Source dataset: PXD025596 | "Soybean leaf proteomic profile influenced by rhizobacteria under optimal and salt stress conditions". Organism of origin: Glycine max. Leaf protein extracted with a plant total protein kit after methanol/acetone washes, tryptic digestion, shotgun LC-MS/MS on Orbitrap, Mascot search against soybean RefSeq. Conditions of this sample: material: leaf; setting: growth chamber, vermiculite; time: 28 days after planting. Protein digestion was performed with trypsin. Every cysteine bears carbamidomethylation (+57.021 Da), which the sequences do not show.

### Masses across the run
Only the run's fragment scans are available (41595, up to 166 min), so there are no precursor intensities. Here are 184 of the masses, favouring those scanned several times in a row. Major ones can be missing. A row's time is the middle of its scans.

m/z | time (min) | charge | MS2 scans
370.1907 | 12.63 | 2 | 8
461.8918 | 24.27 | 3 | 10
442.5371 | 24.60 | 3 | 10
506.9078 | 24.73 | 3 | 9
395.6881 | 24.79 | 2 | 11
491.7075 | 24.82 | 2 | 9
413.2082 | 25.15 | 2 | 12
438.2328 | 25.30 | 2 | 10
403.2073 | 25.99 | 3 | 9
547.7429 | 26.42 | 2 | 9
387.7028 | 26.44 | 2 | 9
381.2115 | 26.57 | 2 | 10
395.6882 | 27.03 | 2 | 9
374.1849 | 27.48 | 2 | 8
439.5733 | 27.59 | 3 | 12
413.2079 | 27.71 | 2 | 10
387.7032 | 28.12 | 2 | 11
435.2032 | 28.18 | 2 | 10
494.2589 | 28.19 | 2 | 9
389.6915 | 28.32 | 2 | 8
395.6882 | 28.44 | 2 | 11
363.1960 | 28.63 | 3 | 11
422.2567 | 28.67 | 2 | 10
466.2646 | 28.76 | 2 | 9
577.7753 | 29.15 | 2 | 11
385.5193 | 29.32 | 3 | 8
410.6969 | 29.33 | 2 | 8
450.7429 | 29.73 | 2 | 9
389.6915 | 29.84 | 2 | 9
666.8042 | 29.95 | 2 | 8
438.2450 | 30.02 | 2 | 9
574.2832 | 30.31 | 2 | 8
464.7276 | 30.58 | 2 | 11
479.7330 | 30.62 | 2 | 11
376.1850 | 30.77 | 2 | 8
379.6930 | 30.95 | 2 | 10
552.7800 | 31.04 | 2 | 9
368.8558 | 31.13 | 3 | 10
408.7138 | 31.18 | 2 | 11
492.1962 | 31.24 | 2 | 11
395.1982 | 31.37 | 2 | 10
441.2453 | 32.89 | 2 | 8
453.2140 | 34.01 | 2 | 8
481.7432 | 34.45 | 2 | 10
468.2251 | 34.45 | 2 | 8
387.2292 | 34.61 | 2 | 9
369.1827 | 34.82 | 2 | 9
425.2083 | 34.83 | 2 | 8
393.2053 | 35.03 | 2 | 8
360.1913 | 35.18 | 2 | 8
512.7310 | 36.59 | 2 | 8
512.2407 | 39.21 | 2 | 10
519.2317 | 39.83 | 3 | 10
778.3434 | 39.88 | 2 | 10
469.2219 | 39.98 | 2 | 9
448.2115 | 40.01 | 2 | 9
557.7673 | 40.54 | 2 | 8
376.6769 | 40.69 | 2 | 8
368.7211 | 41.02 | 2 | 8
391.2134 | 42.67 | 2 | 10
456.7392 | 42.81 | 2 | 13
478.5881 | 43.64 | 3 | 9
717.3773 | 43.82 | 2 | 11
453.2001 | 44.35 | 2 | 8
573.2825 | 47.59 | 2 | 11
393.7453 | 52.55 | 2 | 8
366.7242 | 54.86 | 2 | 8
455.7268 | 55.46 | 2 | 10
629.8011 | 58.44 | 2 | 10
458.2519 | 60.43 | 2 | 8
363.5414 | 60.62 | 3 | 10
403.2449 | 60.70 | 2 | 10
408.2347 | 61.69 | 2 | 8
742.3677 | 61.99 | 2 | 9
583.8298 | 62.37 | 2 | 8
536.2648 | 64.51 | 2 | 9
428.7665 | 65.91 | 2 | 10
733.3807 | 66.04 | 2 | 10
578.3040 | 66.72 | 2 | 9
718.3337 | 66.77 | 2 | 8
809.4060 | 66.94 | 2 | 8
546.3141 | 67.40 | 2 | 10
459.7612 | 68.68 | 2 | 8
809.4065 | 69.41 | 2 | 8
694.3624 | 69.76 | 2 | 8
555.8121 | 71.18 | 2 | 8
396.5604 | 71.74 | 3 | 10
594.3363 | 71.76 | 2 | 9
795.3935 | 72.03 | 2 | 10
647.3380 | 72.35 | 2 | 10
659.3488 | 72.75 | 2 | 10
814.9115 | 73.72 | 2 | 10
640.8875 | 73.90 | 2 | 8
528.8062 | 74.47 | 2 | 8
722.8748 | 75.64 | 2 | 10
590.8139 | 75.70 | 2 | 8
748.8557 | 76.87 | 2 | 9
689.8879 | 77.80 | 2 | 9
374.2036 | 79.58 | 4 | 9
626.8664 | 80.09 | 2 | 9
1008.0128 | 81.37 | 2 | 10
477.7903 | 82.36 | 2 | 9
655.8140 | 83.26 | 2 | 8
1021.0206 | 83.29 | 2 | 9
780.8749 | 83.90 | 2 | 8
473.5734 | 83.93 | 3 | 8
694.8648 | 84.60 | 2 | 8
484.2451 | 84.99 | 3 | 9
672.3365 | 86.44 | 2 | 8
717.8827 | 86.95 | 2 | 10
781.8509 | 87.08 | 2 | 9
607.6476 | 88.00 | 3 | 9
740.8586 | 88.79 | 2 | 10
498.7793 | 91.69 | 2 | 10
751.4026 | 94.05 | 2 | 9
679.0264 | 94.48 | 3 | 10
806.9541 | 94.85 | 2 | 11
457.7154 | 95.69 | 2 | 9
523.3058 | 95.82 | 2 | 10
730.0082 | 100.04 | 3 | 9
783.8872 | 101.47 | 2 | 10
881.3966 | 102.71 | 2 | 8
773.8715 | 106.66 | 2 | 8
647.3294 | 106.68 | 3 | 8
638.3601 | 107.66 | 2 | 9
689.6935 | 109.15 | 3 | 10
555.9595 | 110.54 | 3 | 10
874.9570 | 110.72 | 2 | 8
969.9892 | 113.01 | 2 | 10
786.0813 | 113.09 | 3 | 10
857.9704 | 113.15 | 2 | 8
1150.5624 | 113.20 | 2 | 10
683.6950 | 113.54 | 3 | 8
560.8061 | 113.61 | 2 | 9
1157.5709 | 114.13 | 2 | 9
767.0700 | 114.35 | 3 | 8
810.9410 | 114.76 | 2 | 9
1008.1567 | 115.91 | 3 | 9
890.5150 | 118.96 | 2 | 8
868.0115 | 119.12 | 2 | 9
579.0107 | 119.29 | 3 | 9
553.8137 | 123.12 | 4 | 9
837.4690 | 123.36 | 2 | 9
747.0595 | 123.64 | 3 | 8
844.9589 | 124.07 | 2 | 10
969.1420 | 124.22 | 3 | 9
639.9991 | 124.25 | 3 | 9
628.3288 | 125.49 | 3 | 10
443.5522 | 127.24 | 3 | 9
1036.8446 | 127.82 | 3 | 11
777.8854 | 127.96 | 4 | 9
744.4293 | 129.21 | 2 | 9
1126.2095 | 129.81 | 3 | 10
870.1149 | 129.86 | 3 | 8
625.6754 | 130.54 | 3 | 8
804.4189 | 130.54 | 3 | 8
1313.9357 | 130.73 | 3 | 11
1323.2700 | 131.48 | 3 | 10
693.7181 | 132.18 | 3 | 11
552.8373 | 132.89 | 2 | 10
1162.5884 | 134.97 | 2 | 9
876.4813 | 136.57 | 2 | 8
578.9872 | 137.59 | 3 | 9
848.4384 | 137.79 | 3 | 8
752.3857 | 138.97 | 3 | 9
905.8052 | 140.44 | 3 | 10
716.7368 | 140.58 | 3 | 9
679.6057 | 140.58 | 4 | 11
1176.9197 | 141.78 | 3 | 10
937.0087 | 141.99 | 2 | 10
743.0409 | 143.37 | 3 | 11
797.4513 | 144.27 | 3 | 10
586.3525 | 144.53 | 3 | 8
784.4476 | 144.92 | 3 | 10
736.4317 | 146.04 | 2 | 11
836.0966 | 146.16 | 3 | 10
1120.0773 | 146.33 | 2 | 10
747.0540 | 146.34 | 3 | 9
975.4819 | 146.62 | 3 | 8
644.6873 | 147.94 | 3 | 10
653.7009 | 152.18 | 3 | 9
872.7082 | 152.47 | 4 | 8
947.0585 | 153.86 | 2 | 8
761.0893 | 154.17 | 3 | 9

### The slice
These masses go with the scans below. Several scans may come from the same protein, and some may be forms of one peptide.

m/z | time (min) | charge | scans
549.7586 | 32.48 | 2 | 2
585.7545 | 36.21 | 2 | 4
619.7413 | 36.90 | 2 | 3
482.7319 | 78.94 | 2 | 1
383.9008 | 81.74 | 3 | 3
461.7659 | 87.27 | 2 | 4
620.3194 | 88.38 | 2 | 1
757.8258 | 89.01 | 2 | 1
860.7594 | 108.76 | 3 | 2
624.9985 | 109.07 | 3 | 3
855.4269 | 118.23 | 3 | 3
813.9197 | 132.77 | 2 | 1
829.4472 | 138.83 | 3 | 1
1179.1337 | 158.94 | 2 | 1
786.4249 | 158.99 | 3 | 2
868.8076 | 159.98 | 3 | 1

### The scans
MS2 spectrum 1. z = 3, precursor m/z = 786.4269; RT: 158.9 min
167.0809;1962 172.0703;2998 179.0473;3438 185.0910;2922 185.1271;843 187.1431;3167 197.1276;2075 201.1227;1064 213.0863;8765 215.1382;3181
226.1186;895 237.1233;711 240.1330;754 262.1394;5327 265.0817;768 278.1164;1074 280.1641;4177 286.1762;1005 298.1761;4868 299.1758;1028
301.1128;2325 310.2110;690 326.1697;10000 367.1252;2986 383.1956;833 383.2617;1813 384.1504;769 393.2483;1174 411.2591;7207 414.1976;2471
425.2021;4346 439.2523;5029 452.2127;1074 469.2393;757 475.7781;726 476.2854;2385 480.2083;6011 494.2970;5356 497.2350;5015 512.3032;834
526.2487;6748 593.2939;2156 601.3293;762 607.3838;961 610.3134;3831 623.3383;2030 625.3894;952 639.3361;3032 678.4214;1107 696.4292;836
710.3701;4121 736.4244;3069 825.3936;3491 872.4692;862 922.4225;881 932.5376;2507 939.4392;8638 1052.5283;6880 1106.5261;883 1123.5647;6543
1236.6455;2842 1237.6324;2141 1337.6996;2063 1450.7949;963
Peak assignments: 262.1394 -> y2, 425.2021 -> y3, 526.2487 -> y4, 639.3361 -> y5, 710.3701 -> y6, 825.3936 -> y7, 939.4392 -> y8, 1052.5283 -> y9, 1123.5647 -> y10, 1236.6455 -> y11, 1337.6996 -> y12, 1450.7949 -> y13, 172.0703 -> b2, 384.1504 -> b4, 497.2350 -> b5, 610.3134 -> b6, 922.4225 -> y8-17, 1106.5261 -> y10-17, 367.1252 -> b4-17, 480.2083 -> b5-17, 593.2939 -> b6-17, 469.2393 -> a5, 167.0809 -> internal PS-18, 185.0910 -> internal PS, 185.1271 -> internal LA, 187.1431 -> internal LT-28, 197.1276 -> internal LT-18, 201.1227 -> internal SL, 213.0863 -> internal PD, 215.1382 -> internal LT, 280.1641 -> internal IPS-18, 286.1762 -> internal TLA, 298.1761 -> internal IPS, 301.1128 -> internal NDA, 326.1697 -> internal PDL, 411.2591 -> internal LIPS, 414.1976 -> internal ALND, 439.2523 -> internal PDLI, 512.3032 -> internal PSLLT, 623.3383 -> internal PDLIPS, 625.3894 -> internal PSLLTL
Peptide call: GNPDLIPSLLTLALNDALTYDK (99%)
Source protein: Plant heme peroxidase family profile domain-containing protein (LOC100795192, A0A0R0GNN3)

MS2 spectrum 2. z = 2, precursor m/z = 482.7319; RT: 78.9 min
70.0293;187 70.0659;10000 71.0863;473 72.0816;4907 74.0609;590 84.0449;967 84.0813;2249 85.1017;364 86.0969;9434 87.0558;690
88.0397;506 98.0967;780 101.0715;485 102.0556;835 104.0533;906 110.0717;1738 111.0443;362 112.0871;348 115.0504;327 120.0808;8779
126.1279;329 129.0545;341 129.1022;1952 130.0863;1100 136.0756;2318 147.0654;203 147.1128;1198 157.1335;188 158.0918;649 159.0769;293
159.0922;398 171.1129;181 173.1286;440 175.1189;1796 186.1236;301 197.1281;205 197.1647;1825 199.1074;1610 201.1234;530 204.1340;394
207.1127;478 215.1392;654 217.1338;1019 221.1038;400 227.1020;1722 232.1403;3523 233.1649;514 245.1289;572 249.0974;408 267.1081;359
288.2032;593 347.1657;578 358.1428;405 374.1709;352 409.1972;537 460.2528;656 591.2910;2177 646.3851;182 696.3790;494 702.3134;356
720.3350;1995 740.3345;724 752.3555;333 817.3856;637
Peak assignments: 175.1189 -> y1, 232.1403 -> y2, 347.1657 -> y3, 460.2528 -> y4, 591.2910 -> y5, 720.3350 -> y6, 817.3856 -> y7, 409.1972 -> y7^2, 245.1289 -> b2, 374.1709 -> b3, 158.0918 -> y1-17, 217.1338 -> a2, 199.1074 -> internal PE-28, 227.1020 -> internal PE, 358.1428 -> internal PEM, 70.0659 -> imm P, 84.0449 -> imm E-18, 86.0969 -> imm L/I, 88.0397 -> imm D, 102.0556 -> imm E, 104.0533 -> imm M, 112.0871 -> imm R-17, 120.0808 -> imm F
Peptide call: FPEMLDGR (99%)
Source protein: MGS-like domain-containing protein (LOC100780790, I1LLH3)

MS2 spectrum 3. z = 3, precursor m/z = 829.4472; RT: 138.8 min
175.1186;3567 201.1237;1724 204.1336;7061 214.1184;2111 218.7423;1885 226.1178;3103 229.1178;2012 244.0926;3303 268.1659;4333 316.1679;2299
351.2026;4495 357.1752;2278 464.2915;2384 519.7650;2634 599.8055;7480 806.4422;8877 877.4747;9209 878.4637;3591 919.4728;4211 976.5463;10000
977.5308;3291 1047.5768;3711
Peak assignments: 204.1336 -> y2, 351.2026 -> y3, 464.2915 -> y4, 806.4422 -> y7, 877.4747 -> y8, 976.5463 -> y9, 1047.5768 -> y10, 268.1659 -> b3, 214.1184 -> internal VN, 244.0926 -> internal NE, 357.1752 -> internal NEL
Peptide call: GLPLGSGLGSSAASAAAAAVAVNELFGK (90%)
Source protein: Homoserine kinase (LOC100789754, D2DKF1)

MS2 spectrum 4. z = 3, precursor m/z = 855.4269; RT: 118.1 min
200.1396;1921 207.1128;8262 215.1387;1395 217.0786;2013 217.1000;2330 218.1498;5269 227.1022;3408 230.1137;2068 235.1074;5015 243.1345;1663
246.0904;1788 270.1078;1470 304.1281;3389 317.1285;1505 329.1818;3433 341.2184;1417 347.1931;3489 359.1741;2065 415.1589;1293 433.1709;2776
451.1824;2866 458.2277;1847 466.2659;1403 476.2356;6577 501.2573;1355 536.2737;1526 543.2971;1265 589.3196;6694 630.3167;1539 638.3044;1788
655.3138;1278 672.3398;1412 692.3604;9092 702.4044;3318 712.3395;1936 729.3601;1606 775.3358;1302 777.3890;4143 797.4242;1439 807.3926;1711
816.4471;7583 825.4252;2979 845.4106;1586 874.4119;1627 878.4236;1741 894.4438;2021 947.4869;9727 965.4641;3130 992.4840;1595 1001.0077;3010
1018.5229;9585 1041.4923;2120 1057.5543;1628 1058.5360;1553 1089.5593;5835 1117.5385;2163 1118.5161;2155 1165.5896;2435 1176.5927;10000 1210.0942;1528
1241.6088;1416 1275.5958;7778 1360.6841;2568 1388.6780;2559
Peak assignments: 218.1498 -> y2, 347.1931 -> y3, 476.2356 -> y4, 589.3196 -> y5, 702.4044 -> y6, 816.4471 -> y7, 947.4869 -> y8, 1018.5229 -> y9, 1089.5593 -> y10, 1176.5927 -> y11, 894.4438 -> y17^2, 1001.0077 -> y19^2, 1057.5543 -> y20^2, 1165.5896 -> y22^2, 235.1074 -> b2, 451.1824 -> b4, 777.3890 -> b7, 1275.5958 -> b12, 638.3044 -> b12^2, 1388.6780 -> b13, 200.1396 -> y2-18, 329.1818 -> y3-18, 458.2277 -> y4-18, 501.2573 -> y9-17^2, 536.2737 -> y10-18^2, 217.1000 -> b2-18, 304.1281 -> b3-18, 433.1709 -> b4-18, 729.3601 -> b14-18^2, 207.1128 -> a2, 1360.6841 -> a13, 215.1387 -> internal EI-28, 227.1022 -> internal PE, 230.1137 -> internal SAA, 243.1345 -> internal EI, 246.0904 -> internal MN, 317.1285 -> internal AMN, 341.2184 -> internal NLL, 359.1741 -> internal MNL
Peptide call: FSSEIGRPENTGLSAAMNLLEEAK (99%)
Source protein: Plant heme peroxidase family profile domain-containing protein (LOC100795192, A0A0R0GNN3)

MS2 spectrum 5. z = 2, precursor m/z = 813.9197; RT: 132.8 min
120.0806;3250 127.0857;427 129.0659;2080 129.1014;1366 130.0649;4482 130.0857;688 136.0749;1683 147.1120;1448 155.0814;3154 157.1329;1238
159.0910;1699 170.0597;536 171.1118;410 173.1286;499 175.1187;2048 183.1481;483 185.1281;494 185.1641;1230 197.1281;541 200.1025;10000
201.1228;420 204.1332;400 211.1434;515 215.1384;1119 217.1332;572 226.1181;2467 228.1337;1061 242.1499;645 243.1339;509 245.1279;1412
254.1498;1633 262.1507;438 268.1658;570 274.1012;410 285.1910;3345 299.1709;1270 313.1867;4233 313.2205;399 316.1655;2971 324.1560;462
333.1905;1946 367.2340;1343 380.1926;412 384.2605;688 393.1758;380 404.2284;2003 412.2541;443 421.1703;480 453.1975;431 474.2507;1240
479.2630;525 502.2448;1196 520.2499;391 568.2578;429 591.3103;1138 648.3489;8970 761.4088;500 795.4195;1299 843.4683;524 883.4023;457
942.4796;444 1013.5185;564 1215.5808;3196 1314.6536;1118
Peak assignments: 147.1120 -> y1, 333.1905 -> y2, 404.2284 -> y3, 648.3489 -> y5, 795.4195 -> y6, 942.4796 -> y7, 1013.5185 -> y8, 1215.5808 -> y10, 1314.6536 -> y11, 129.0659 -> b2, 200.1025 -> b3, 313.1867 -> b4, 412.2541 -> b5, 129.1014 -> y1-18, 130.0857 -> y1-17, 316.1655 -> y2-17, 285.1910 -> a4, 384.2605 -> a5, 157.1329 -> internal AL-28, 185.1281 -> internal AL, 217.1332 -> internal FP-28, 245.1279 -> internal FP, 274.1012 -> internal SDA, 421.1703 -> internal SDAF, 502.2448 -> internal PFAW, 120.0806 -> imm F, 159.0910 -> imm W
Peptide call: GAALVSDAFFPFAWK (99%)
Source protein: MGS-like domain-containing protein (LOC100780790, I1LLH3)

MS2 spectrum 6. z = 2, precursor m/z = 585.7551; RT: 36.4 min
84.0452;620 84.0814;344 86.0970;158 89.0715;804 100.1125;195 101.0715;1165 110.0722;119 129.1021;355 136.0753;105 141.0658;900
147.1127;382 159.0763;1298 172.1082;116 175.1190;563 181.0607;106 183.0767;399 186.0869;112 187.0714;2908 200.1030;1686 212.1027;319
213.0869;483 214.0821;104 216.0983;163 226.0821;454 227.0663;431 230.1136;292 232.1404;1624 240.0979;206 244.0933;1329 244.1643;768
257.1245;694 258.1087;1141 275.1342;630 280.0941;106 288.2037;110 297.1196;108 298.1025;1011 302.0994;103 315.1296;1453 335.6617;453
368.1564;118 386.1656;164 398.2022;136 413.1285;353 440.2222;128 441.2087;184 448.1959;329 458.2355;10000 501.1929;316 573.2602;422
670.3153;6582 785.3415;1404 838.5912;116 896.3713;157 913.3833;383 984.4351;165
Peak assignments: 175.1190 -> y1, 232.1404 -> y2, 458.2355 -> y4, 573.2602 -> y5, 670.3153 -> y6, 335.6617 -> y6^2, 785.3415 -> y7, 984.4351 -> y9, 187.0714 -> b2, 258.1087 -> b3, 386.1656 -> b4, 501.1929 -> b5, 440.2222 -> y4-18, 441.2087 -> y4-17, 896.3713 -> y8-17, 448.1959 -> y8-18^2, 240.0979 -> b3-18, 368.1564 -> b4-18, 159.0763 -> a2, 230.1136 -> a3, 172.1082 -> internal AQ-28, 200.1030 -> internal AQ, 213.0869 -> internal DP, 216.0983 -> internal QD-28, 244.0933 -> internal QD, 315.1296 -> internal DAQ, 84.0452 -> imm E-18, 101.0715 -> imm Q
Peptide call: ADAQDPDPEGR (99%)
Source protein: a variant or close relative of Plant heme peroxidase family profile domain-containing protein (LOC100795192, A0A0R0GNN3)

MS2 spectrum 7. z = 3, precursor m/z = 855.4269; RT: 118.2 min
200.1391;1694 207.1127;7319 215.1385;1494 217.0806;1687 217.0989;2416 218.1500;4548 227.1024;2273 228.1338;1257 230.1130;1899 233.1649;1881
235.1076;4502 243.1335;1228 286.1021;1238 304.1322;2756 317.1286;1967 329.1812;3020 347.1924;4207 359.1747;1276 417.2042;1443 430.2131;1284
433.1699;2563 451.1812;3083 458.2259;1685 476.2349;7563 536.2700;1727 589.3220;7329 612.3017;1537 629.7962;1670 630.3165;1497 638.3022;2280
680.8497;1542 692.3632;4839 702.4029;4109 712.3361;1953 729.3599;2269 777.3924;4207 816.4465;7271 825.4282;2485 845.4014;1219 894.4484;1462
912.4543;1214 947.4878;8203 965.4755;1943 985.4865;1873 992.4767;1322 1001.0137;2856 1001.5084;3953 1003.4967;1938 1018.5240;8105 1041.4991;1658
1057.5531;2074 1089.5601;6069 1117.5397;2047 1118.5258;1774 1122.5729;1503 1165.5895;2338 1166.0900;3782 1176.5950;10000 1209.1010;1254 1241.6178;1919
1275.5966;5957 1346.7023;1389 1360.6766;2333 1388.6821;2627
Same precursor as scan 4 and at about the same time. Shared peaks include scan 4's y8, y9, y10, y11, y17^2, y19^2, y20^2 and y22^2.
Peak assignments: 218.1500 -> y2, 347.1924 -> y3, 476.2349 -> y4, 589.3220 -> y5, 702.4029 -> y6, 816.4465 -> y7, 947.4878 -> y8, 1018.5240 -> y9, 1089.5601 -> y10, 1176.5950 -> y11, 1346.7023 -> y13, 894.4484 -> y17^2, 1001.0137 -> y19^2, 1057.5531 -> y20^2, 1165.5895 -> y22^2, 1209.1010 -> y23^2, 235.1076 -> b2, 451.1812 -> b4, 777.3924 -> b7, 1275.5966 -> b12, 638.3022 -> b12^2, 1388.6821 -> b13, 200.1391 -> y2-18, 329.1812 -> y3-18, 458.2259 -> y4-18, 1001.5084 -> y9-17, 217.0989 -> b2-18, 304.1322 -> b3-18, 433.1699 -> b4-18, 629.7962 -> b12-17^2, 729.3599 -> b14-18^2, 207.1127 -> a2, 215.1385 -> internal EI-28, 217.0806 -> internal SE, 227.1024 -> internal PE, 228.1338 -> internal NL, 230.1130 -> internal SAA, 243.1335 -> internal EI, 317.1286 -> internal AMN, 359.1747 -> internal MNL, 430.2131 -> internal AMNL, 612.3017 -> internal PENTGL, 1166.0900 -> y22^2 iso1
Peptide call: FSSEIGRPENTGLSAAMNLLEEAK (99%)
Source protein: Plant heme peroxidase family profile domain-containing protein (LOC100795192, A0A0R0GNN3)

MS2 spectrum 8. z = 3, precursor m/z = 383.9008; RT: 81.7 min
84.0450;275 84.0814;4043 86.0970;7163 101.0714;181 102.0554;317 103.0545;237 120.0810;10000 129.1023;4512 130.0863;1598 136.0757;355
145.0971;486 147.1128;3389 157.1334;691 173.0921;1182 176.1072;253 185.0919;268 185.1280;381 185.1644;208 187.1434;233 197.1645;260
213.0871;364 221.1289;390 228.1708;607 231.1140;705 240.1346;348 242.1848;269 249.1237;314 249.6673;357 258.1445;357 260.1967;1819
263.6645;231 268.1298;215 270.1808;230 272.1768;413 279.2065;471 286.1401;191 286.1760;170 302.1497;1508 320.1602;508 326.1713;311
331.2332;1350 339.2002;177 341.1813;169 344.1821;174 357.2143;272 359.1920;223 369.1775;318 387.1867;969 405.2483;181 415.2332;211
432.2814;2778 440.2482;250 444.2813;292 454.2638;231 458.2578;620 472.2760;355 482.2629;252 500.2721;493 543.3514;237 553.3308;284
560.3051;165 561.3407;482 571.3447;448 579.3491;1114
Peak assignments: 147.1128 -> y1, 260.1967 -> y2, 331.2332 -> y3, 432.2814 -> y4, 579.3491 -> y5, 228.1708 -> b2, 357.2143 -> b3, 458.2578 -> b4, 571.3447 -> b5, 286.1760 -> b5^2, 129.1023 -> y1-18, 130.0863 -> y1-17, 242.1848 -> y2-18, 561.3407 -> y5-18, 339.2002 -> b3-18, 440.2482 -> b4-18, 553.3308 -> b5-18, 543.3514 -> a5, 145.0971 -> internal TA-28, 157.1334 -> internal AI-28, 173.0921 -> internal TA, 185.1280 -> internal AI, 221.1289 -> internal FT-28, 231.1140 -> internal FT-18, 240.1346 -> internal KE-18, 249.1237 -> internal FT, 258.1445 -> internal KE, 302.1497 -> internal FTA-18, 320.1602 -> internal FTA, 326.1713 -> internal ETL-18, 341.1813 -> internal KET-18, 344.1821 -> internal ETL, 359.1920 -> internal KET, 472.2760 -> internal KETL, 84.0450 -> imm E-18, 84.0814 -> imm K-17, 86.0970 -> imm L/I, 102.0554 -> imm E, 120.0810 -> imm F
Peptide call: VKETLFTAIK (99%)
Source protein: Plant heme peroxidase family profile domain-containing protein (LOC100795192, A0A0R0GNN3)

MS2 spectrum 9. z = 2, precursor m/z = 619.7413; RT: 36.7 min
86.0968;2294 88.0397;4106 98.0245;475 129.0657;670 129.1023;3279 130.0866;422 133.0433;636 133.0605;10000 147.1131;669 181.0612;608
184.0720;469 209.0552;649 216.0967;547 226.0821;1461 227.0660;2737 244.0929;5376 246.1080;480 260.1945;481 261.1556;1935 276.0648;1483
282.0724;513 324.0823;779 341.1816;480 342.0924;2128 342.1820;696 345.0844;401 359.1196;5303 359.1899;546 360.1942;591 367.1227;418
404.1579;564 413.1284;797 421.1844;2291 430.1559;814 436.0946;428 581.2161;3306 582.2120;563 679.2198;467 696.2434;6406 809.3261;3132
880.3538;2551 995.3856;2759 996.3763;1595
Peak assignments: 147.1131 -> y1, 261.1556 -> y2, 421.1844 -> y3, 581.2161 -> y4, 696.2434 -> y5, 809.3261 -> y6, 995.3856 -> y8, 244.0929 -> b2, 359.1196 -> b3, 430.1559 -> b4, 129.1023 -> y1-18, 130.0866 -> y1-17, 404.1579 -> y3-17, 679.2198 -> y5-17, 226.0821 -> b2-18, 227.0660 -> b2-17, 342.0924 -> b3-17, 413.1284 -> b4-17, 88.0397 -> a1, 216.0967 -> a2, 276.0648 -> internal DC, 436.0946 -> internal DCC, 86.0968 -> imm L/I, 133.0433 -> imm C(cam)
Peptide call: DQDAIDCCNK (99%)
Source protein: MGS-like domain-containing protein (LOC100780790, I1LLH3)

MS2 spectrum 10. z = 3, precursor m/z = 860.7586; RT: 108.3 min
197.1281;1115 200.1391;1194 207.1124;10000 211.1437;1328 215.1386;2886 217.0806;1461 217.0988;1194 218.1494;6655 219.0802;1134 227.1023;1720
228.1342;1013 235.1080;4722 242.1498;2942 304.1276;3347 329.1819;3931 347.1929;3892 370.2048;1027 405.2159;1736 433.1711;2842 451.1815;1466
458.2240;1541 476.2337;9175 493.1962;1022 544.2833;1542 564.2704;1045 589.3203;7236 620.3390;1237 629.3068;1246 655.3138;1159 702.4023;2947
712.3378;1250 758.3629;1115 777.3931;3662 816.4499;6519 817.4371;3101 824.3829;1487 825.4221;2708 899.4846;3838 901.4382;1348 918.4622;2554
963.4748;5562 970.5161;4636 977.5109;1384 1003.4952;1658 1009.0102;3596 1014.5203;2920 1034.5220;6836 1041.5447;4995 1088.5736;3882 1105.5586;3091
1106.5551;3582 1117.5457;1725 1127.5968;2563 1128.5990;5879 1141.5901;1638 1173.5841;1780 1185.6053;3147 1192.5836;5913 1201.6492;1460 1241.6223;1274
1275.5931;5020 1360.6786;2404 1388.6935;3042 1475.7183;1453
Relative to scan 4, this peptide measures about 16.00 Da heavier. The peaks in common include that scan's b12, b13, y2, y3, y4, y5, y6 and y7. Shifted by that mass, divided by the ion's charge: that scan's y8 to 963.4748, y9 to 1034.5220, y10 to 1105.5586, y11 to 1192.5836, y19^2 to 1009.0102.
Peak assignments: 218.1494 -> y2, 347.1929 -> y3, 476.2337 -> y4, 589.3203 -> y5, 702.4023 -> y6, 816.4499 -> y7, 963.4748 -> y8, 1034.5220 -> y9, 1105.5586 -> y10, 1192.5836 -> y11, 1009.0102 -> y19^2, 1173.5841 -> y22^2, 235.1080 -> b2, 451.1815 -> b4, 564.2704 -> b5, 777.3931 -> b7, 1003.4952 -> b9, 1117.5457 -> b10, 1275.5931 -> b12, 1388.6935 -> b13, 1475.7183 -> b14, 200.1391 -> y2-18, 329.1819 -> y3-18, 458.2240 -> y4-18, 899.4846 -> y8-64, 970.5161 -> y9-64, 544.2833 -> y10-18^2, 1128.5990 -> y11-64, 1141.5901 -> y22-64^2, 217.0988 -> b2-18, 304.1276 -> b3-18, 433.1711 -> b4-18, 629.3068 -> b12-18^2, 207.1124 -> a2, 217.0806 -> internal SE, 219.0802 -> internal AM(ox), 227.1023 -> internal PE, 228.1342 -> internal NL, 1106.5551 -> y10 iso1
Peptide call: FSSEIGRPENTGLSAAM(ox)NLLEEAK (99%)
Source protein: Plant heme peroxidase family profile domain-containing protein (LOC100795192, A0A0R0GNN3)

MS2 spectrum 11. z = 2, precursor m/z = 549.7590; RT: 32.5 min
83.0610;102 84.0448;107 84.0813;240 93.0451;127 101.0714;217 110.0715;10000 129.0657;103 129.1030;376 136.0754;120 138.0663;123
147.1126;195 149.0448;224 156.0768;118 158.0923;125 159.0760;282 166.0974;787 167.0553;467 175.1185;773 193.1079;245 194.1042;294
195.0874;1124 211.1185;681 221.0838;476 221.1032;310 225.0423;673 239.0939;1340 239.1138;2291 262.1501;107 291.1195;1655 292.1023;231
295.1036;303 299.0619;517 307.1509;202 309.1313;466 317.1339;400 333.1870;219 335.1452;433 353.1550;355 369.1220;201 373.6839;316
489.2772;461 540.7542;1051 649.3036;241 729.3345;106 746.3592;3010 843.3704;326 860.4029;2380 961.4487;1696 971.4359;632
Peak assignments: 175.1185 -> y1, 262.1501 -> y2, 333.1870 -> y3, 489.2772 -> y5, 649.3036 -> y6, 746.3592 -> y7, 373.6839 -> y7^2, 860.4029 -> y8, 961.4487 -> y9, 239.1138 -> b2, 353.1550 -> b3, 158.0923 -> y1-17, 729.3345 -> y7-17, 843.3704 -> y8-17, 221.1032 -> b2-18, 335.1452 -> b3-18, 211.1185 -> a2, 540.7542 -> precursor-18^2, 159.0760 -> internal AS, 110.0715 -> imm H
Peptide call: HTNPCGVASR (99%)
Source protein: MGS-like domain-containing protein (LOC100780790, I1LLH3)

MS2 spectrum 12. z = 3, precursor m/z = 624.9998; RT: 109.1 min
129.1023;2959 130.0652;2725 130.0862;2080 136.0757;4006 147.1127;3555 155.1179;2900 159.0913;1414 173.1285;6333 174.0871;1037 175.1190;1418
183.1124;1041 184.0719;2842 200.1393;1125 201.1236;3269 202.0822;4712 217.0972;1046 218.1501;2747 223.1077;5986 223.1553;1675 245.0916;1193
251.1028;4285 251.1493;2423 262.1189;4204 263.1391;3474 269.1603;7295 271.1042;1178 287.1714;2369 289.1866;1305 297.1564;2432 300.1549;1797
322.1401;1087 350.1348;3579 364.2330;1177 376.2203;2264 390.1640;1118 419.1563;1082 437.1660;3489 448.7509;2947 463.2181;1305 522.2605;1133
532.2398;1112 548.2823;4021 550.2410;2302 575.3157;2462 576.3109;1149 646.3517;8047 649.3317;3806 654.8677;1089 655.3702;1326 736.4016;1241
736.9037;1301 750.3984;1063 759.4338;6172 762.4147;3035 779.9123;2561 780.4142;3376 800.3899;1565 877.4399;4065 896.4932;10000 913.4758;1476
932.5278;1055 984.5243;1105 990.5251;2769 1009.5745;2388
Peak assignments: 147.1127 -> y1, 218.1501 -> y2, 289.1866 -> y3, 376.2203 -> y4, 575.3157 -> y6, 646.3517 -> y7, 759.4338 -> y8, 896.4932 -> y9, 448.7509 -> y9^2, 1009.5745 -> y10, 654.8677 -> y13^2, 736.4016 -> y14^2, 779.9123 -> y15^2, 202.0822 -> b3, 129.1023 -> y1-18, 130.0862 -> y1-17, 200.1393 -> y2-18, 201.1236 -> y2-17, 184.0719 -> b3-18, 297.1564 -> b4-18, 174.0871 -> a3, 300.1549 -> internal ADL, 322.1401 -> internal SYA, 350.1348 -> internal YAD, 364.2330 -> internal LIH, 437.1660 -> internal SYAD, 463.2181 -> internal YADL, 136.0757 -> imm Y, 655.3702 -> y13^2 iso1, 736.9037 -> y14^2 iso1, 780.4142 -> y15^2 iso1
Peptide call: GGSISYADLIHIAAQSAAK (99%)
Source protein: a variant or close relative of Plant heme peroxidase family profile domain-containing protein (LOC100795192, A0A0R0GNN3)

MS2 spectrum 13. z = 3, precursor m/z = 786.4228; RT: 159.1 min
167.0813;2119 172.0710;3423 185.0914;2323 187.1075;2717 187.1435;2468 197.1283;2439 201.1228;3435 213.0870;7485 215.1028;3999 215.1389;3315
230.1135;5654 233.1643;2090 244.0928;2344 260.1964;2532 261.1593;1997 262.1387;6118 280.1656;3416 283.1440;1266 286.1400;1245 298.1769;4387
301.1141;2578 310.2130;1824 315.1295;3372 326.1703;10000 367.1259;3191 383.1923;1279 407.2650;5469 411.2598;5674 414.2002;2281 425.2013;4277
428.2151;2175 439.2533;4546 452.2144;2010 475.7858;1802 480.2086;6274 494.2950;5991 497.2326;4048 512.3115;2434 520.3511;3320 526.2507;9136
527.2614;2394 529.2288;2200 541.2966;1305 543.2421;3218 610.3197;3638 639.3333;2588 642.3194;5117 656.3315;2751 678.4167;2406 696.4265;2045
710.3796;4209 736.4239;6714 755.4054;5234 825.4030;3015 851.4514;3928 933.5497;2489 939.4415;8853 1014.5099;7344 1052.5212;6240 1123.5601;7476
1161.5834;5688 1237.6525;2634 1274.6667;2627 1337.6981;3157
Same precursor as scan 1 and at about the same time. The peaks in common include scan 1's y4, y5, y6, y7, y8, y9, y10 and y12.
Peak assignments: 262.1387 -> y2, 425.2013 -> y3, 526.2507 -> y4, 639.3333 -> y5, 710.3796 -> y6, 825.4030 -> y7, 939.4415 -> y8, 1052.5212 -> y9, 1123.5601 -> y10, 1337.6981 -> y12, 172.0710 -> b2, 497.2326 -> b5, 610.3197 -> b6, 367.1259 -> b4-17, 480.2086 -> b5-17, 280.1656 -> internal IPS-18, 298.1769 -> internal IPS, 301.1141 -> internal NDA, 326.1703 -> internal PDL, 411.2598 -> internal LIPS, 414.2002 -> internal ALND, 439.2533 -> internal PDLI
Peptide call: GNPDLIPSLLTLALNDALTYDK (99%)
Source protein: Plant heme peroxidase family profile domain-containing protein (LOC100795192, A0A0R0GNN3)

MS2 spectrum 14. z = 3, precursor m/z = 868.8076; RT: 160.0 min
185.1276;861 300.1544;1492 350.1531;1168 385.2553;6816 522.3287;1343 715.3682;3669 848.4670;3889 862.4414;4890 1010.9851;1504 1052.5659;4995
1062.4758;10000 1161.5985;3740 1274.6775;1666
Peak assignments: 385.2553 -> y3, 715.3682 -> y6, 862.4414 -> y7, 1161.5985 -> y10, 1274.6775 -> y11, 522.3287 -> b5, 1052.5659 -> b10-18, 300.1544 -> internal LGE
Peptide call: LPPTLSIFSNFLLGEIFSQDPLR (90%)
Source protein: AB hydrolase-1 domain-containing protein (LOC100809126, I1JME3)

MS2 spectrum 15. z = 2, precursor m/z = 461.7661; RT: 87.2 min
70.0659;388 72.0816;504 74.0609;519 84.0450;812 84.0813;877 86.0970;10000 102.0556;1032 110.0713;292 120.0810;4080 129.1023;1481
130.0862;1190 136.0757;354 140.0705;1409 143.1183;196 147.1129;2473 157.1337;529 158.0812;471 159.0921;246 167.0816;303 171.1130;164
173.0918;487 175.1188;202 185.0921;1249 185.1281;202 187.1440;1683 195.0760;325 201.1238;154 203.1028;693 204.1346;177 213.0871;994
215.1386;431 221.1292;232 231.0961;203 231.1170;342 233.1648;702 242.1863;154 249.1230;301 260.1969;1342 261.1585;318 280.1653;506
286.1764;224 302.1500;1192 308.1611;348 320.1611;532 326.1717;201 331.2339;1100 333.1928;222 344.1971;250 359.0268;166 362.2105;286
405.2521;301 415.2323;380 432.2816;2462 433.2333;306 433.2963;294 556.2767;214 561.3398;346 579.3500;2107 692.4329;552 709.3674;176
Against scan 8, the neutral mass is about 227.16 Da lighter. Recurring here: that scan's y1, y2, y3, y4 and y5. Shifted by that mass: that scan's b4 to 231.0961 (b2 here).
Peak assignments: 147.1129 -> y1, 260.1969 -> y2, 331.2339 -> y3, 432.2816 -> y4, 579.3500 -> y5, 692.4329 -> y6, 231.0961 -> b2, 129.1023 -> y1-18, 130.0862 -> y1-17, 242.1863 -> y2-18, 561.3398 -> y5-18, 213.0871 -> b2-18, 326.1717 -> b3-18, 102.0556 -> a1, 203.1028 -> a2, 157.1337 -> internal AI-28, 173.0918 -> internal TA, 185.1281 -> internal AI, 187.1440 -> internal TL-28, 215.1386 -> internal TL, 221.1292 -> internal FT-28, 233.1648 -> internal LF-28, 249.1230 -> internal FT, 261.1585 -> internal LF, 286.1764 -> internal TAI, 302.1500 -> internal FTA-18, 320.1611 -> internal FTA, 344.1971 -> internal TLF-18, 362.2105 -> internal TLF, 74.0609 -> imm T, 84.0450 -> imm E-18, 84.0813 -> imm K-17, 86.0970 -> imm L/I, 120.0810 -> imm F
Peptide call: ETLFTAIK (99%)
Source protein: Plant heme peroxidase family profile domain-containing protein (LOC100795192, A0A0R0GNN3)

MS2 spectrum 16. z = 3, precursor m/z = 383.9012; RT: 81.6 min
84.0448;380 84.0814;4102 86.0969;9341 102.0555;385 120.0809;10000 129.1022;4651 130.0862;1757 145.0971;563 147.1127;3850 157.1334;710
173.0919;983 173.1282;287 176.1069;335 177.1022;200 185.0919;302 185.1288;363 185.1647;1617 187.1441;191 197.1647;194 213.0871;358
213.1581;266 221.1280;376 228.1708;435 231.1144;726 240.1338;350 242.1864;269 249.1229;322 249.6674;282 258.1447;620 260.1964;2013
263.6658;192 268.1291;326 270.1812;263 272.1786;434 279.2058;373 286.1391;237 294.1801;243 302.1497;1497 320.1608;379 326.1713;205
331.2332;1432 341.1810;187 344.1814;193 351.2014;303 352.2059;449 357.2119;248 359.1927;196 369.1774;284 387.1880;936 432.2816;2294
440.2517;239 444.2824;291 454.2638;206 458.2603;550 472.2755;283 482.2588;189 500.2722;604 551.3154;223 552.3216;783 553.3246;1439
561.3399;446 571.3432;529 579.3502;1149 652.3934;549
Same precursor as scan 8 and at about the same time. Shared peaks include scan 8's b3, b4, b5, y1, y2, y3, y4 and y5.
Peak assignments: 147.1127 -> y1, 260.1964 -> y2, 331.2332 -> y3, 432.2816 -> y4, 579.3502 -> y5, 228.1708 -> b2, 357.2119 -> b3, 458.2603 -> b4, 571.3432 -> b5, 129.1022 -> y1-18, 130.0862 -> y1-17, 242.1864 -> y2-18, 561.3399 -> y5-18, 440.2517 -> b4-18, 145.0971 -> internal TA-28, 157.1334 -> internal AI-28, 173.0919 -> internal TA, 185.1288 -> internal AI, 221.1280 -> internal FT-28, 231.1144 -> internal FT-18, 240.1338 -> internal KE-18, 249.1229 -> internal FT, 258.1447 -> internal KE, 302.1497 -> internal FTA-18, 320.1608 -> internal FTA, 326.1713 -> internal ETL-18, 341.1810 -> internal KET-18, 344.1814 -> internal ETL, 359.1927 -> internal KET, 472.2755 -> internal KETL, 84.0448 -> imm E-18, 84.0814 -> imm K-17, 86.0969 -> imm L/I, 102.0555 -> imm E, 120.0809 -> imm F
Peptide call: VKETLFTAIK (99%)
Source protein: Plant heme peroxidase family profile domain-containing protein (LOC100795192, A0A0R0GNN3)

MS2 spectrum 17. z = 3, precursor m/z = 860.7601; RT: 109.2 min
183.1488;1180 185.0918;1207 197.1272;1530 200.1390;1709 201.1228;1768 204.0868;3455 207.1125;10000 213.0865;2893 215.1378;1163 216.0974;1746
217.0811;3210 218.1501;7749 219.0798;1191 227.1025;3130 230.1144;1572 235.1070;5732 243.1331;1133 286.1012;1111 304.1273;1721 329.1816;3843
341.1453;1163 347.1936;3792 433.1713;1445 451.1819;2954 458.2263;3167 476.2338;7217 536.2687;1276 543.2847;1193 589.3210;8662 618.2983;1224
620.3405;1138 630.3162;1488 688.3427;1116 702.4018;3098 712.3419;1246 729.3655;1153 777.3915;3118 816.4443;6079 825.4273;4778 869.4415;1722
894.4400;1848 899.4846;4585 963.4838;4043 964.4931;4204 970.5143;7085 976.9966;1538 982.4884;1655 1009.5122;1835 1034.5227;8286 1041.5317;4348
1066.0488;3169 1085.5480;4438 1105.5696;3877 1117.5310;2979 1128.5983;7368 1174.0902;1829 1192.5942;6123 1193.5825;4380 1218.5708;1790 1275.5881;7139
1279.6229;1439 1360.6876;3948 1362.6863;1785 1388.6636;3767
The same precursor as scan 10. Shared peaks include scan 10's y4, y5, y6, y7, y8, y9, y10 and y11.
Peak assignments: 218.1501 -> y2, 347.1936 -> y3, 476.2338 -> y4, 589.3210 -> y5, 702.4018 -> y6, 816.4443 -> y7, 963.4838 -> y8, 1034.5227 -> y9, 1105.5696 -> y10, 1192.5942 -> y11, 1362.6863 -> y13, 235.1070 -> b2, 451.1819 -> b4, 777.3915 -> b7, 1117.5310 -> b10, 1218.5708 -> b11, 1275.5881 -> b12, 1388.6636 -> b13, 200.1390 -> y2-18, 201.1228 -> y2-17, 329.1816 -> y3-18, 458.2263 -> y4-18, 899.4846 -> y8-64, 970.5143 -> y9-64, 304.1273 -> b3-18, 433.1713 -> b4-18, 729.3655 -> b14-18^2, 207.1125 -> a2, 1360.6876 -> a13, 215.1378 -> internal EI-28, 216.0974 -> internal NT, 217.0811 -> internal SE, 219.0798 -> internal AM(ox), 227.1025 -> internal PE, 230.1144 -> internal SAA, 243.1331 -> internal EI, 341.1453 -> internal PEN, 964.4931 -> y8 iso1
Peptide call: FSSEIGRPENTGLSAAM(ox)NLLEEAK (99%)
Source protein: Plant heme peroxidase family profile domain-containing protein (LOC100795192, A0A0R0GNN3)

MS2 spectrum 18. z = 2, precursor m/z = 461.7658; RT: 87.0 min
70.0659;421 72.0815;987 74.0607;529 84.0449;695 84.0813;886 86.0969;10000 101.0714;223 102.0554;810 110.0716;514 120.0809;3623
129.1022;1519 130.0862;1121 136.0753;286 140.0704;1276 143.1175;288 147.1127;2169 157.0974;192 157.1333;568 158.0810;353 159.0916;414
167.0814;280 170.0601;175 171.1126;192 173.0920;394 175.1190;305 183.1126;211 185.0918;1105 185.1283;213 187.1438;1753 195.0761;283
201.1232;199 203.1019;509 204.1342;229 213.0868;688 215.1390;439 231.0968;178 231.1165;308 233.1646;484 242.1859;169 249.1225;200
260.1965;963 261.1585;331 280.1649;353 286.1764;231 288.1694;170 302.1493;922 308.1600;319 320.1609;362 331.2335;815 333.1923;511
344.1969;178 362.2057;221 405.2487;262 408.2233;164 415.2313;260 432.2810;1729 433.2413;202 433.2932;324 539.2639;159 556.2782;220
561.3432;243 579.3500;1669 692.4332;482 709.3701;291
The same precursor as scan 15 and at about the same time. Shared peaks include that scan's b2, y1, y2, y3, y4, y5 and y6.
Peak assignments: 147.1127 -> y1, 260.1965 -> y2, 331.2335 -> y3, 432.2810 -> y4, 579.3500 -> y5, 692.4332 -> y6, 231.0968 -> b2, 129.1022 -> y1-18, 130.0862 -> y1-17, 242.1859 -> y2-18, 561.3432 -> y5-18, 213.0868 -> b2-18, 102.0554 -> a1, 203.1019 -> a2, 157.1333 -> internal AI-28, 173.0920 -> internal TA, 185.1283 -> internal AI, 187.1438 -> internal TL-28, 215.1390 -> internal TL, 233.1646 -> internal LF-28, 249.1225 -> internal FT, 261.1585 -> internal LF, 286.1764 -> internal TAI, 302.1493 -> internal FTA-18, 320.1609 -> internal FTA, 344.1969 -> internal TLF-18, 362.2057 -> internal TLF, 433.2413 -> internal LFTA, 74.0607 -> imm T, 84.0449 -> imm E-18, 84.0813 -> imm K-17, 86.0969 -> imm L/I, 120.0809 -> imm F
Peptide call: ETLFTAIK (99%)
Source protein: Plant heme peroxidase family profile domain-containing protein (LOC100795192, A0A0R0GNN3)

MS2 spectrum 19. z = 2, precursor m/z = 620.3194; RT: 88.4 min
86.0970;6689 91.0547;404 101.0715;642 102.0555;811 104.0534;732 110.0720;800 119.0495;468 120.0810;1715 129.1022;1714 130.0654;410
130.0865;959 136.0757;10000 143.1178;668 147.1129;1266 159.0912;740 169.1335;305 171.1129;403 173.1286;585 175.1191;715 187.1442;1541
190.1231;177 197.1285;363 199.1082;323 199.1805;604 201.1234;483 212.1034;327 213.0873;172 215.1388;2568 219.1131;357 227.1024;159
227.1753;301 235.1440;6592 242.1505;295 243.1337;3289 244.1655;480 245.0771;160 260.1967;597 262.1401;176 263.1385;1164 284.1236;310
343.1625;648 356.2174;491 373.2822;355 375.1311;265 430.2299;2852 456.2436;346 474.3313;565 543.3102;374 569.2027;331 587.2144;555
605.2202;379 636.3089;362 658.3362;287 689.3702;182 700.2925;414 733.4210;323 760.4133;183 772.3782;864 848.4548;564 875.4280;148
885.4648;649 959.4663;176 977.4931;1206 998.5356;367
Peak assignments: 147.1129 -> y1, 260.1967 -> y2, 373.2822 -> y3, 474.3313 -> y4, 733.4210 -> y6, 848.4548 -> y7, 977.4931 -> y8, 263.1385 -> b2, 129.1022 -> y1-18, 130.0865 -> y1-17, 235.1440 -> a2, 187.1442 -> internal TI-28, 197.1285 -> internal TI-18, 199.1805 -> internal IL-28, 215.1388 -> internal TI, 227.1753 -> internal IL, 245.0771 -> internal ED, 375.1311 -> internal DMQ, 86.0970 -> imm L/I, 101.0715 -> imm Q, 102.0555 -> imm E, 104.0534 -> imm M, 136.0757 -> imm Y
Peptide call: YVEDMQTILK (99%)
Source protein: AB hydrolase-1 domain-containing protein (LOC100809126, I1JME3)
Probably mixed in: IEIINDLPADK, 2+, precursor 620.84. Ions: 243.1337 -> b2, 262.1401 -> y2, 356.2174 -> b3, 430.2299 -> y4, 543.3102 -> y5, 658.3362 -> y6, 772.3782 -> y7, 885.4648 -> y8

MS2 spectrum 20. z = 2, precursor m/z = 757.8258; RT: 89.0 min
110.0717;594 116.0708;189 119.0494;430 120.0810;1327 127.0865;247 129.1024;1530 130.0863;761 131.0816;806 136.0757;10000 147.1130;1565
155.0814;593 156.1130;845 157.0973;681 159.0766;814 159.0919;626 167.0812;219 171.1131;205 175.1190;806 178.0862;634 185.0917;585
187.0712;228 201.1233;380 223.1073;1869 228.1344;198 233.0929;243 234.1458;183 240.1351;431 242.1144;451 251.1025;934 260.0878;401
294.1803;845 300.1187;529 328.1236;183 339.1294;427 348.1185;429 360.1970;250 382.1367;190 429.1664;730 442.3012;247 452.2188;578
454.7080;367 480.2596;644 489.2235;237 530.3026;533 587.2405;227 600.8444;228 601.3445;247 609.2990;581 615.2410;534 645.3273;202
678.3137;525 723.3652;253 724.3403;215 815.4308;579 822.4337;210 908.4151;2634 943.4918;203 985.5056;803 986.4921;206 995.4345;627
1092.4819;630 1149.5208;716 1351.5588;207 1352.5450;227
Peak assignments: 147.1130 -> y1, 294.1803 -> y2, 480.2596 -> y3, 609.2990 -> y4, 724.3403 -> y5, 908.4151 -> y7, 454.7080 -> y7^2, 995.4345 -> y8, 1092.4819 -> y9, 1149.5208 -> y10, 1351.5588 -> y12, 251.1025 -> b2, 129.1024 -> y1-18, 130.0863 -> y1-17, 489.2235 -> y8-18^2, 233.0929 -> b2-18, 348.1185 -> b3-18, 223.1073 -> a2, 127.0865 -> internal GP-28, 155.0814 -> internal GP, 157.0973 -> internal PS-28, 167.0812 -> internal PS-18, 185.0917 -> internal PS, 242.1144 -> internal GPS, 260.0878 -> internal SDG, 300.1187 -> internal PSD, 615.2410 -> internal PSDEW, 120.0810 -> imm F, 136.0757 -> imm Y, 159.0919 -> imm W
Peptide call: YSDGPSPSDEWFK (99%)
Source protein: AB hydrolase-1 domain-containing protein (LOC100809126, I1JME3)

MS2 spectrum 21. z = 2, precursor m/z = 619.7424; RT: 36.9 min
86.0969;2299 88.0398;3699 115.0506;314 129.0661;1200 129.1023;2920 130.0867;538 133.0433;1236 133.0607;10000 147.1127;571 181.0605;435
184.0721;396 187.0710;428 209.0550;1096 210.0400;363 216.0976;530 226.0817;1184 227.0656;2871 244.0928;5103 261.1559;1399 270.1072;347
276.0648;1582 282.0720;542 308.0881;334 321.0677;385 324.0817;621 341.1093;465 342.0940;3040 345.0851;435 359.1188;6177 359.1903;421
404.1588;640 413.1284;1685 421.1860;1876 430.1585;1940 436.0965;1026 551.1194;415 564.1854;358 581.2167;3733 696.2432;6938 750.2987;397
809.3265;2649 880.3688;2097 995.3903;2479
Same precursor as scan 9 and at about the same time. Recurring here: scan 9's b4, y1, y2, y3, y4, y5, y6 and y8.
Peak assignments: 147.1127 -> y1, 261.1559 -> y2, 421.1860 -> y3, 581.2167 -> y4, 696.2432 -> y5, 809.3265 -> y6, 880.3688 -> y7, 995.3903 -> y8, 244.0928 -> b2, 359.1188 -> b3, 430.1585 -> b4, 129.1023 -> y1-18, 130.0867 -> y1-17, 404.1588 -> y3-17, 564.1854 -> y4-17, 226.0817 -> b2-18, 227.0656 -> b2-17, 341.1093 -> b3-18, 342.0940 -> b3-17, 413.1284 -> b4-17, 88.0398 -> a1, 216.0976 -> a2, 187.0710 -> internal DA, 276.0648 -> internal DC, 321.0677 -> internal CC, 436.0965 -> internal DCC, 86.0969 -> imm L/I, 133.0433 -> imm C(cam)
Peptide call: DQDAIDCCNK (99%)
Source protein: MGS-like domain-containing protein (LOC100780790, I1LLH3)

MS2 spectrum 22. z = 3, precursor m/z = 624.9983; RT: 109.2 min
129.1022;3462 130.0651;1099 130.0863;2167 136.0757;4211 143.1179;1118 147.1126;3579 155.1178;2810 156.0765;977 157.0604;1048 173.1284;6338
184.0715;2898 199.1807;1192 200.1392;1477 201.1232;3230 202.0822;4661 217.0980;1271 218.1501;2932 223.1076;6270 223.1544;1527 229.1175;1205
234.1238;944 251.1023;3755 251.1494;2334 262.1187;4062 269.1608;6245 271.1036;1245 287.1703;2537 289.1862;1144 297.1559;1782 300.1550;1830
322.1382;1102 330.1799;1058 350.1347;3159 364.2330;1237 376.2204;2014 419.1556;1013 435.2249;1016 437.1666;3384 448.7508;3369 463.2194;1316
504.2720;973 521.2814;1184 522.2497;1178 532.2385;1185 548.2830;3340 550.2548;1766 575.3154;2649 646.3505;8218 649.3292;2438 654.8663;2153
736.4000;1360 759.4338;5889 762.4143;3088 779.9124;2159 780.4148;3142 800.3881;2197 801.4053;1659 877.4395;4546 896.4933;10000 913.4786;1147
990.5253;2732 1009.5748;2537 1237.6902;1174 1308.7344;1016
Same precursor as scan 12 and at about the same time. The peaks in common include scan 12's y7, y8, y9, y9^2, y10, y13^2, y14^2 and y15^2.
Peak assignments: 147.1126 -> y1, 218.1501 -> y2, 289.1862 -> y3, 376.2204 -> y4, 504.2720 -> y5, 575.3154 -> y6, 646.3505 -> y7, 759.4338 -> y8, 896.4933 -> y9, 448.7508 -> y9^2, 1009.5748 -> y10, 1237.6902 -> y12, 1308.7344 -> y13, 654.8663 -> y13^2, 736.4000 -> y14^2, 779.9124 -> y15^2, 202.0822 -> b3, 129.1022 -> y1-18, 130.0863 -> y1-17, 200.1392 -> y2-18, 201.1232 -> y2-17, 184.0715 -> b3-18, 297.1559 -> b4-18, 223.1076 -> internal SY-28, 223.1544 -> internal IH-28, 229.1175 -> internal DL, 251.1023 -> internal SY, 251.1494 -> internal IH, 300.1550 -> internal ADL, 322.1382 -> internal SYA, 350.1347 -> internal YAD, 364.2330 -> internal LIH, 435.2249 -> internal ISYA, 437.1666 -> internal SYAD, 463.2194 -> internal YADL, 136.0757 -> imm Y, 780.4148 -> y15^2 iso1
Peptide call: GGSISYADLIHIAAQSAAK (99%)
Source protein: a variant or close relative of Plant heme peroxidase family profile domain-containing protein (LOC100795192, A0A0R0GNN3)

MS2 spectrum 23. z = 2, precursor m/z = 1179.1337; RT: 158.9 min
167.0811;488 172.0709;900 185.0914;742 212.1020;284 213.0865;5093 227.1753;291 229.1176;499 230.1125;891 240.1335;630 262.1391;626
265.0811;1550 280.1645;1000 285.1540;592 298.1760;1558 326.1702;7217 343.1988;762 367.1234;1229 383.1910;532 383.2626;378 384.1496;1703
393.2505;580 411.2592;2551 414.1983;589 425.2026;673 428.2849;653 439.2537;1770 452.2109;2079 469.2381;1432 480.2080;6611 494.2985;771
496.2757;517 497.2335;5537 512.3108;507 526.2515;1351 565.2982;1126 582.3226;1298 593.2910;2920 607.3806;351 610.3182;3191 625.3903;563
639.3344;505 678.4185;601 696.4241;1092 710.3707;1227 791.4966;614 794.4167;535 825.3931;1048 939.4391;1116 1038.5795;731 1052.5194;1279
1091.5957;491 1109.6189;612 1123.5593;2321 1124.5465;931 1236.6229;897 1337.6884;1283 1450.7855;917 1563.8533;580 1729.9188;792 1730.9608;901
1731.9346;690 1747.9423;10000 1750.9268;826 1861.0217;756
Same neutral mass as scan 1, at another charge and at about the same time. Recurring here: that scan's y5, y6, y7, y8, y9, y10, y12 and y13.
Peak assignments: 262.1391 -> y2, 425.2026 -> y3, 526.2515 -> y4, 639.3344 -> y5, 710.3707 -> y6, 825.3931 -> y7, 939.4391 -> y8, 1052.5194 -> y9, 1123.5593 -> y10, 1337.6884 -> y12, 1450.7855 -> y13, 1563.8533 -> y14, 1747.9423 -> y16, 1861.0217 -> y17, 172.0709 -> b2, 384.1496 -> b4, 497.2335 -> b5, 610.3182 -> b6, 1729.9188 -> y16-18, 367.1234 -> b4-17, 480.2080 -> b5-17, 593.2910 -> b6-17, 469.2381 -> a5, 582.3226 -> a6, 167.0811 -> internal PS-18, 185.0914 -> internal PS, 212.1020 -> internal NP, 213.0865 -> internal PD, 227.1753 -> internal LI, 229.1176 -> internal DL, 280.1645 -> internal IPS-18, 298.1760 -> internal IPS, 326.1702 -> internal PDL, 411.2592 -> internal LIPS, 414.1983 -> internal ALND, 439.2537 -> internal PDLI, 625.3903 -> internal PSLLTL
Peptide call: GNPDLIPSLLTLALNDALTYDK (98%)
Source protein: Plant heme peroxidase family profile domain-containing protein (LOC100795192, A0A0R0GNN3)

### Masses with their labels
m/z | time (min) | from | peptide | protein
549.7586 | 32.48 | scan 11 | HTNPCGVASR | MGS-like domain-containing protein (I1LLH3)
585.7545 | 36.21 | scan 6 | ADAQDPDPEGR | a variant or close relative of Plant heme peroxidase family profile domain-containing protein (A0A0R0GNN3)
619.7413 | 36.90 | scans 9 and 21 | DQDAIDCCNK | MGS-like domain-containing protein (I1LLH3)
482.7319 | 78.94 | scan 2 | FPEMLDGR | MGS-like domain-containing protein (I1LLH3)
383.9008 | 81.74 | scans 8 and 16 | VKETLFTAIK | Plant heme peroxidase family profile domain-containing protein (A0A0R0GNN3)
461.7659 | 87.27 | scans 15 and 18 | ETLFTAIK | Plant heme peroxidase family profile domain-containing protein (A0A0R0GNN3)
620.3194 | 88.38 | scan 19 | YVEDMQTILK | AB hydrolase-1 domain-containing protein (I1JME3)
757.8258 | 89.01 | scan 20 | YSDGPSPSDEWFK | AB hydrolase-1 domain-containing protein (I1JME3)
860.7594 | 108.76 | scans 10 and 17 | FSSEIGRPENTGLSAAM(ox)NLLEEAK | Plant heme peroxidase family profile domain-containing protein (A0A0R0GNN3)
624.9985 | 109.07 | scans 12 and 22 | GGSISYADLIHIAAQSAAK | a variant or close relative of Plant heme peroxidase family profile domain-containing protein (A0A0R0GNN3)
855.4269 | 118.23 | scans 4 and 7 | FSSEIGRPENTGLSAAMNLLEEAK | Plant heme peroxidase family profile domain-containing protein (A0A0R0GNN3)
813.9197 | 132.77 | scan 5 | GAALVSDAFFPFAWK | MGS-like domain-containing protein (I1LLH3)
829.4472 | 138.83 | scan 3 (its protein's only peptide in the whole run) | GLPLGSGLGSSAASAAAAAVAVNELFGK | Homoserine kinase (D2DKF1) (rests on one peptide)
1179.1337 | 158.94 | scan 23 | GNPDLIPSLLTLALNDALTYDK | Plant heme peroxidase family profile domain-containing protein (A0A0R0GNN3)
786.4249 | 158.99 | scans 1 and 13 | GNPDLIPSLLTLALNDALTYDK | Plant heme peroxidase family profile domain-containing protein (A0A0R0GNN3)
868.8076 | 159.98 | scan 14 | LPPTLSIFSNFLLGEIFSQDPLR | AB hydrolase-1 domain-containing protein (I1JME3)

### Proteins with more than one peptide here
- Scans 1, 4, 6, 7, 8, 10, 12, 13, 15, 16, 17, 18, 22 and 23: 6 peptides of Plant heme peroxidase family profile domain-containing protein (LOC100795192, A0A0R0GNN3) or of its close relatives.
- Scans 2, 5, 9, 11 and 21: 4 peptides of MGS-like domain-containing protein (LOC100780790, I1LLH3). These scans cover residues 138-145, 361-370, 548-562 and 585-594 of its 609 residues.
- Scans 14, 19 and 20: 3 peptides of AB hydrolase-1 domain-containing protein (LOC100809126, I1JME3). These scans cover residues 122-134, 295-317 and 367-376 of its 443 residues.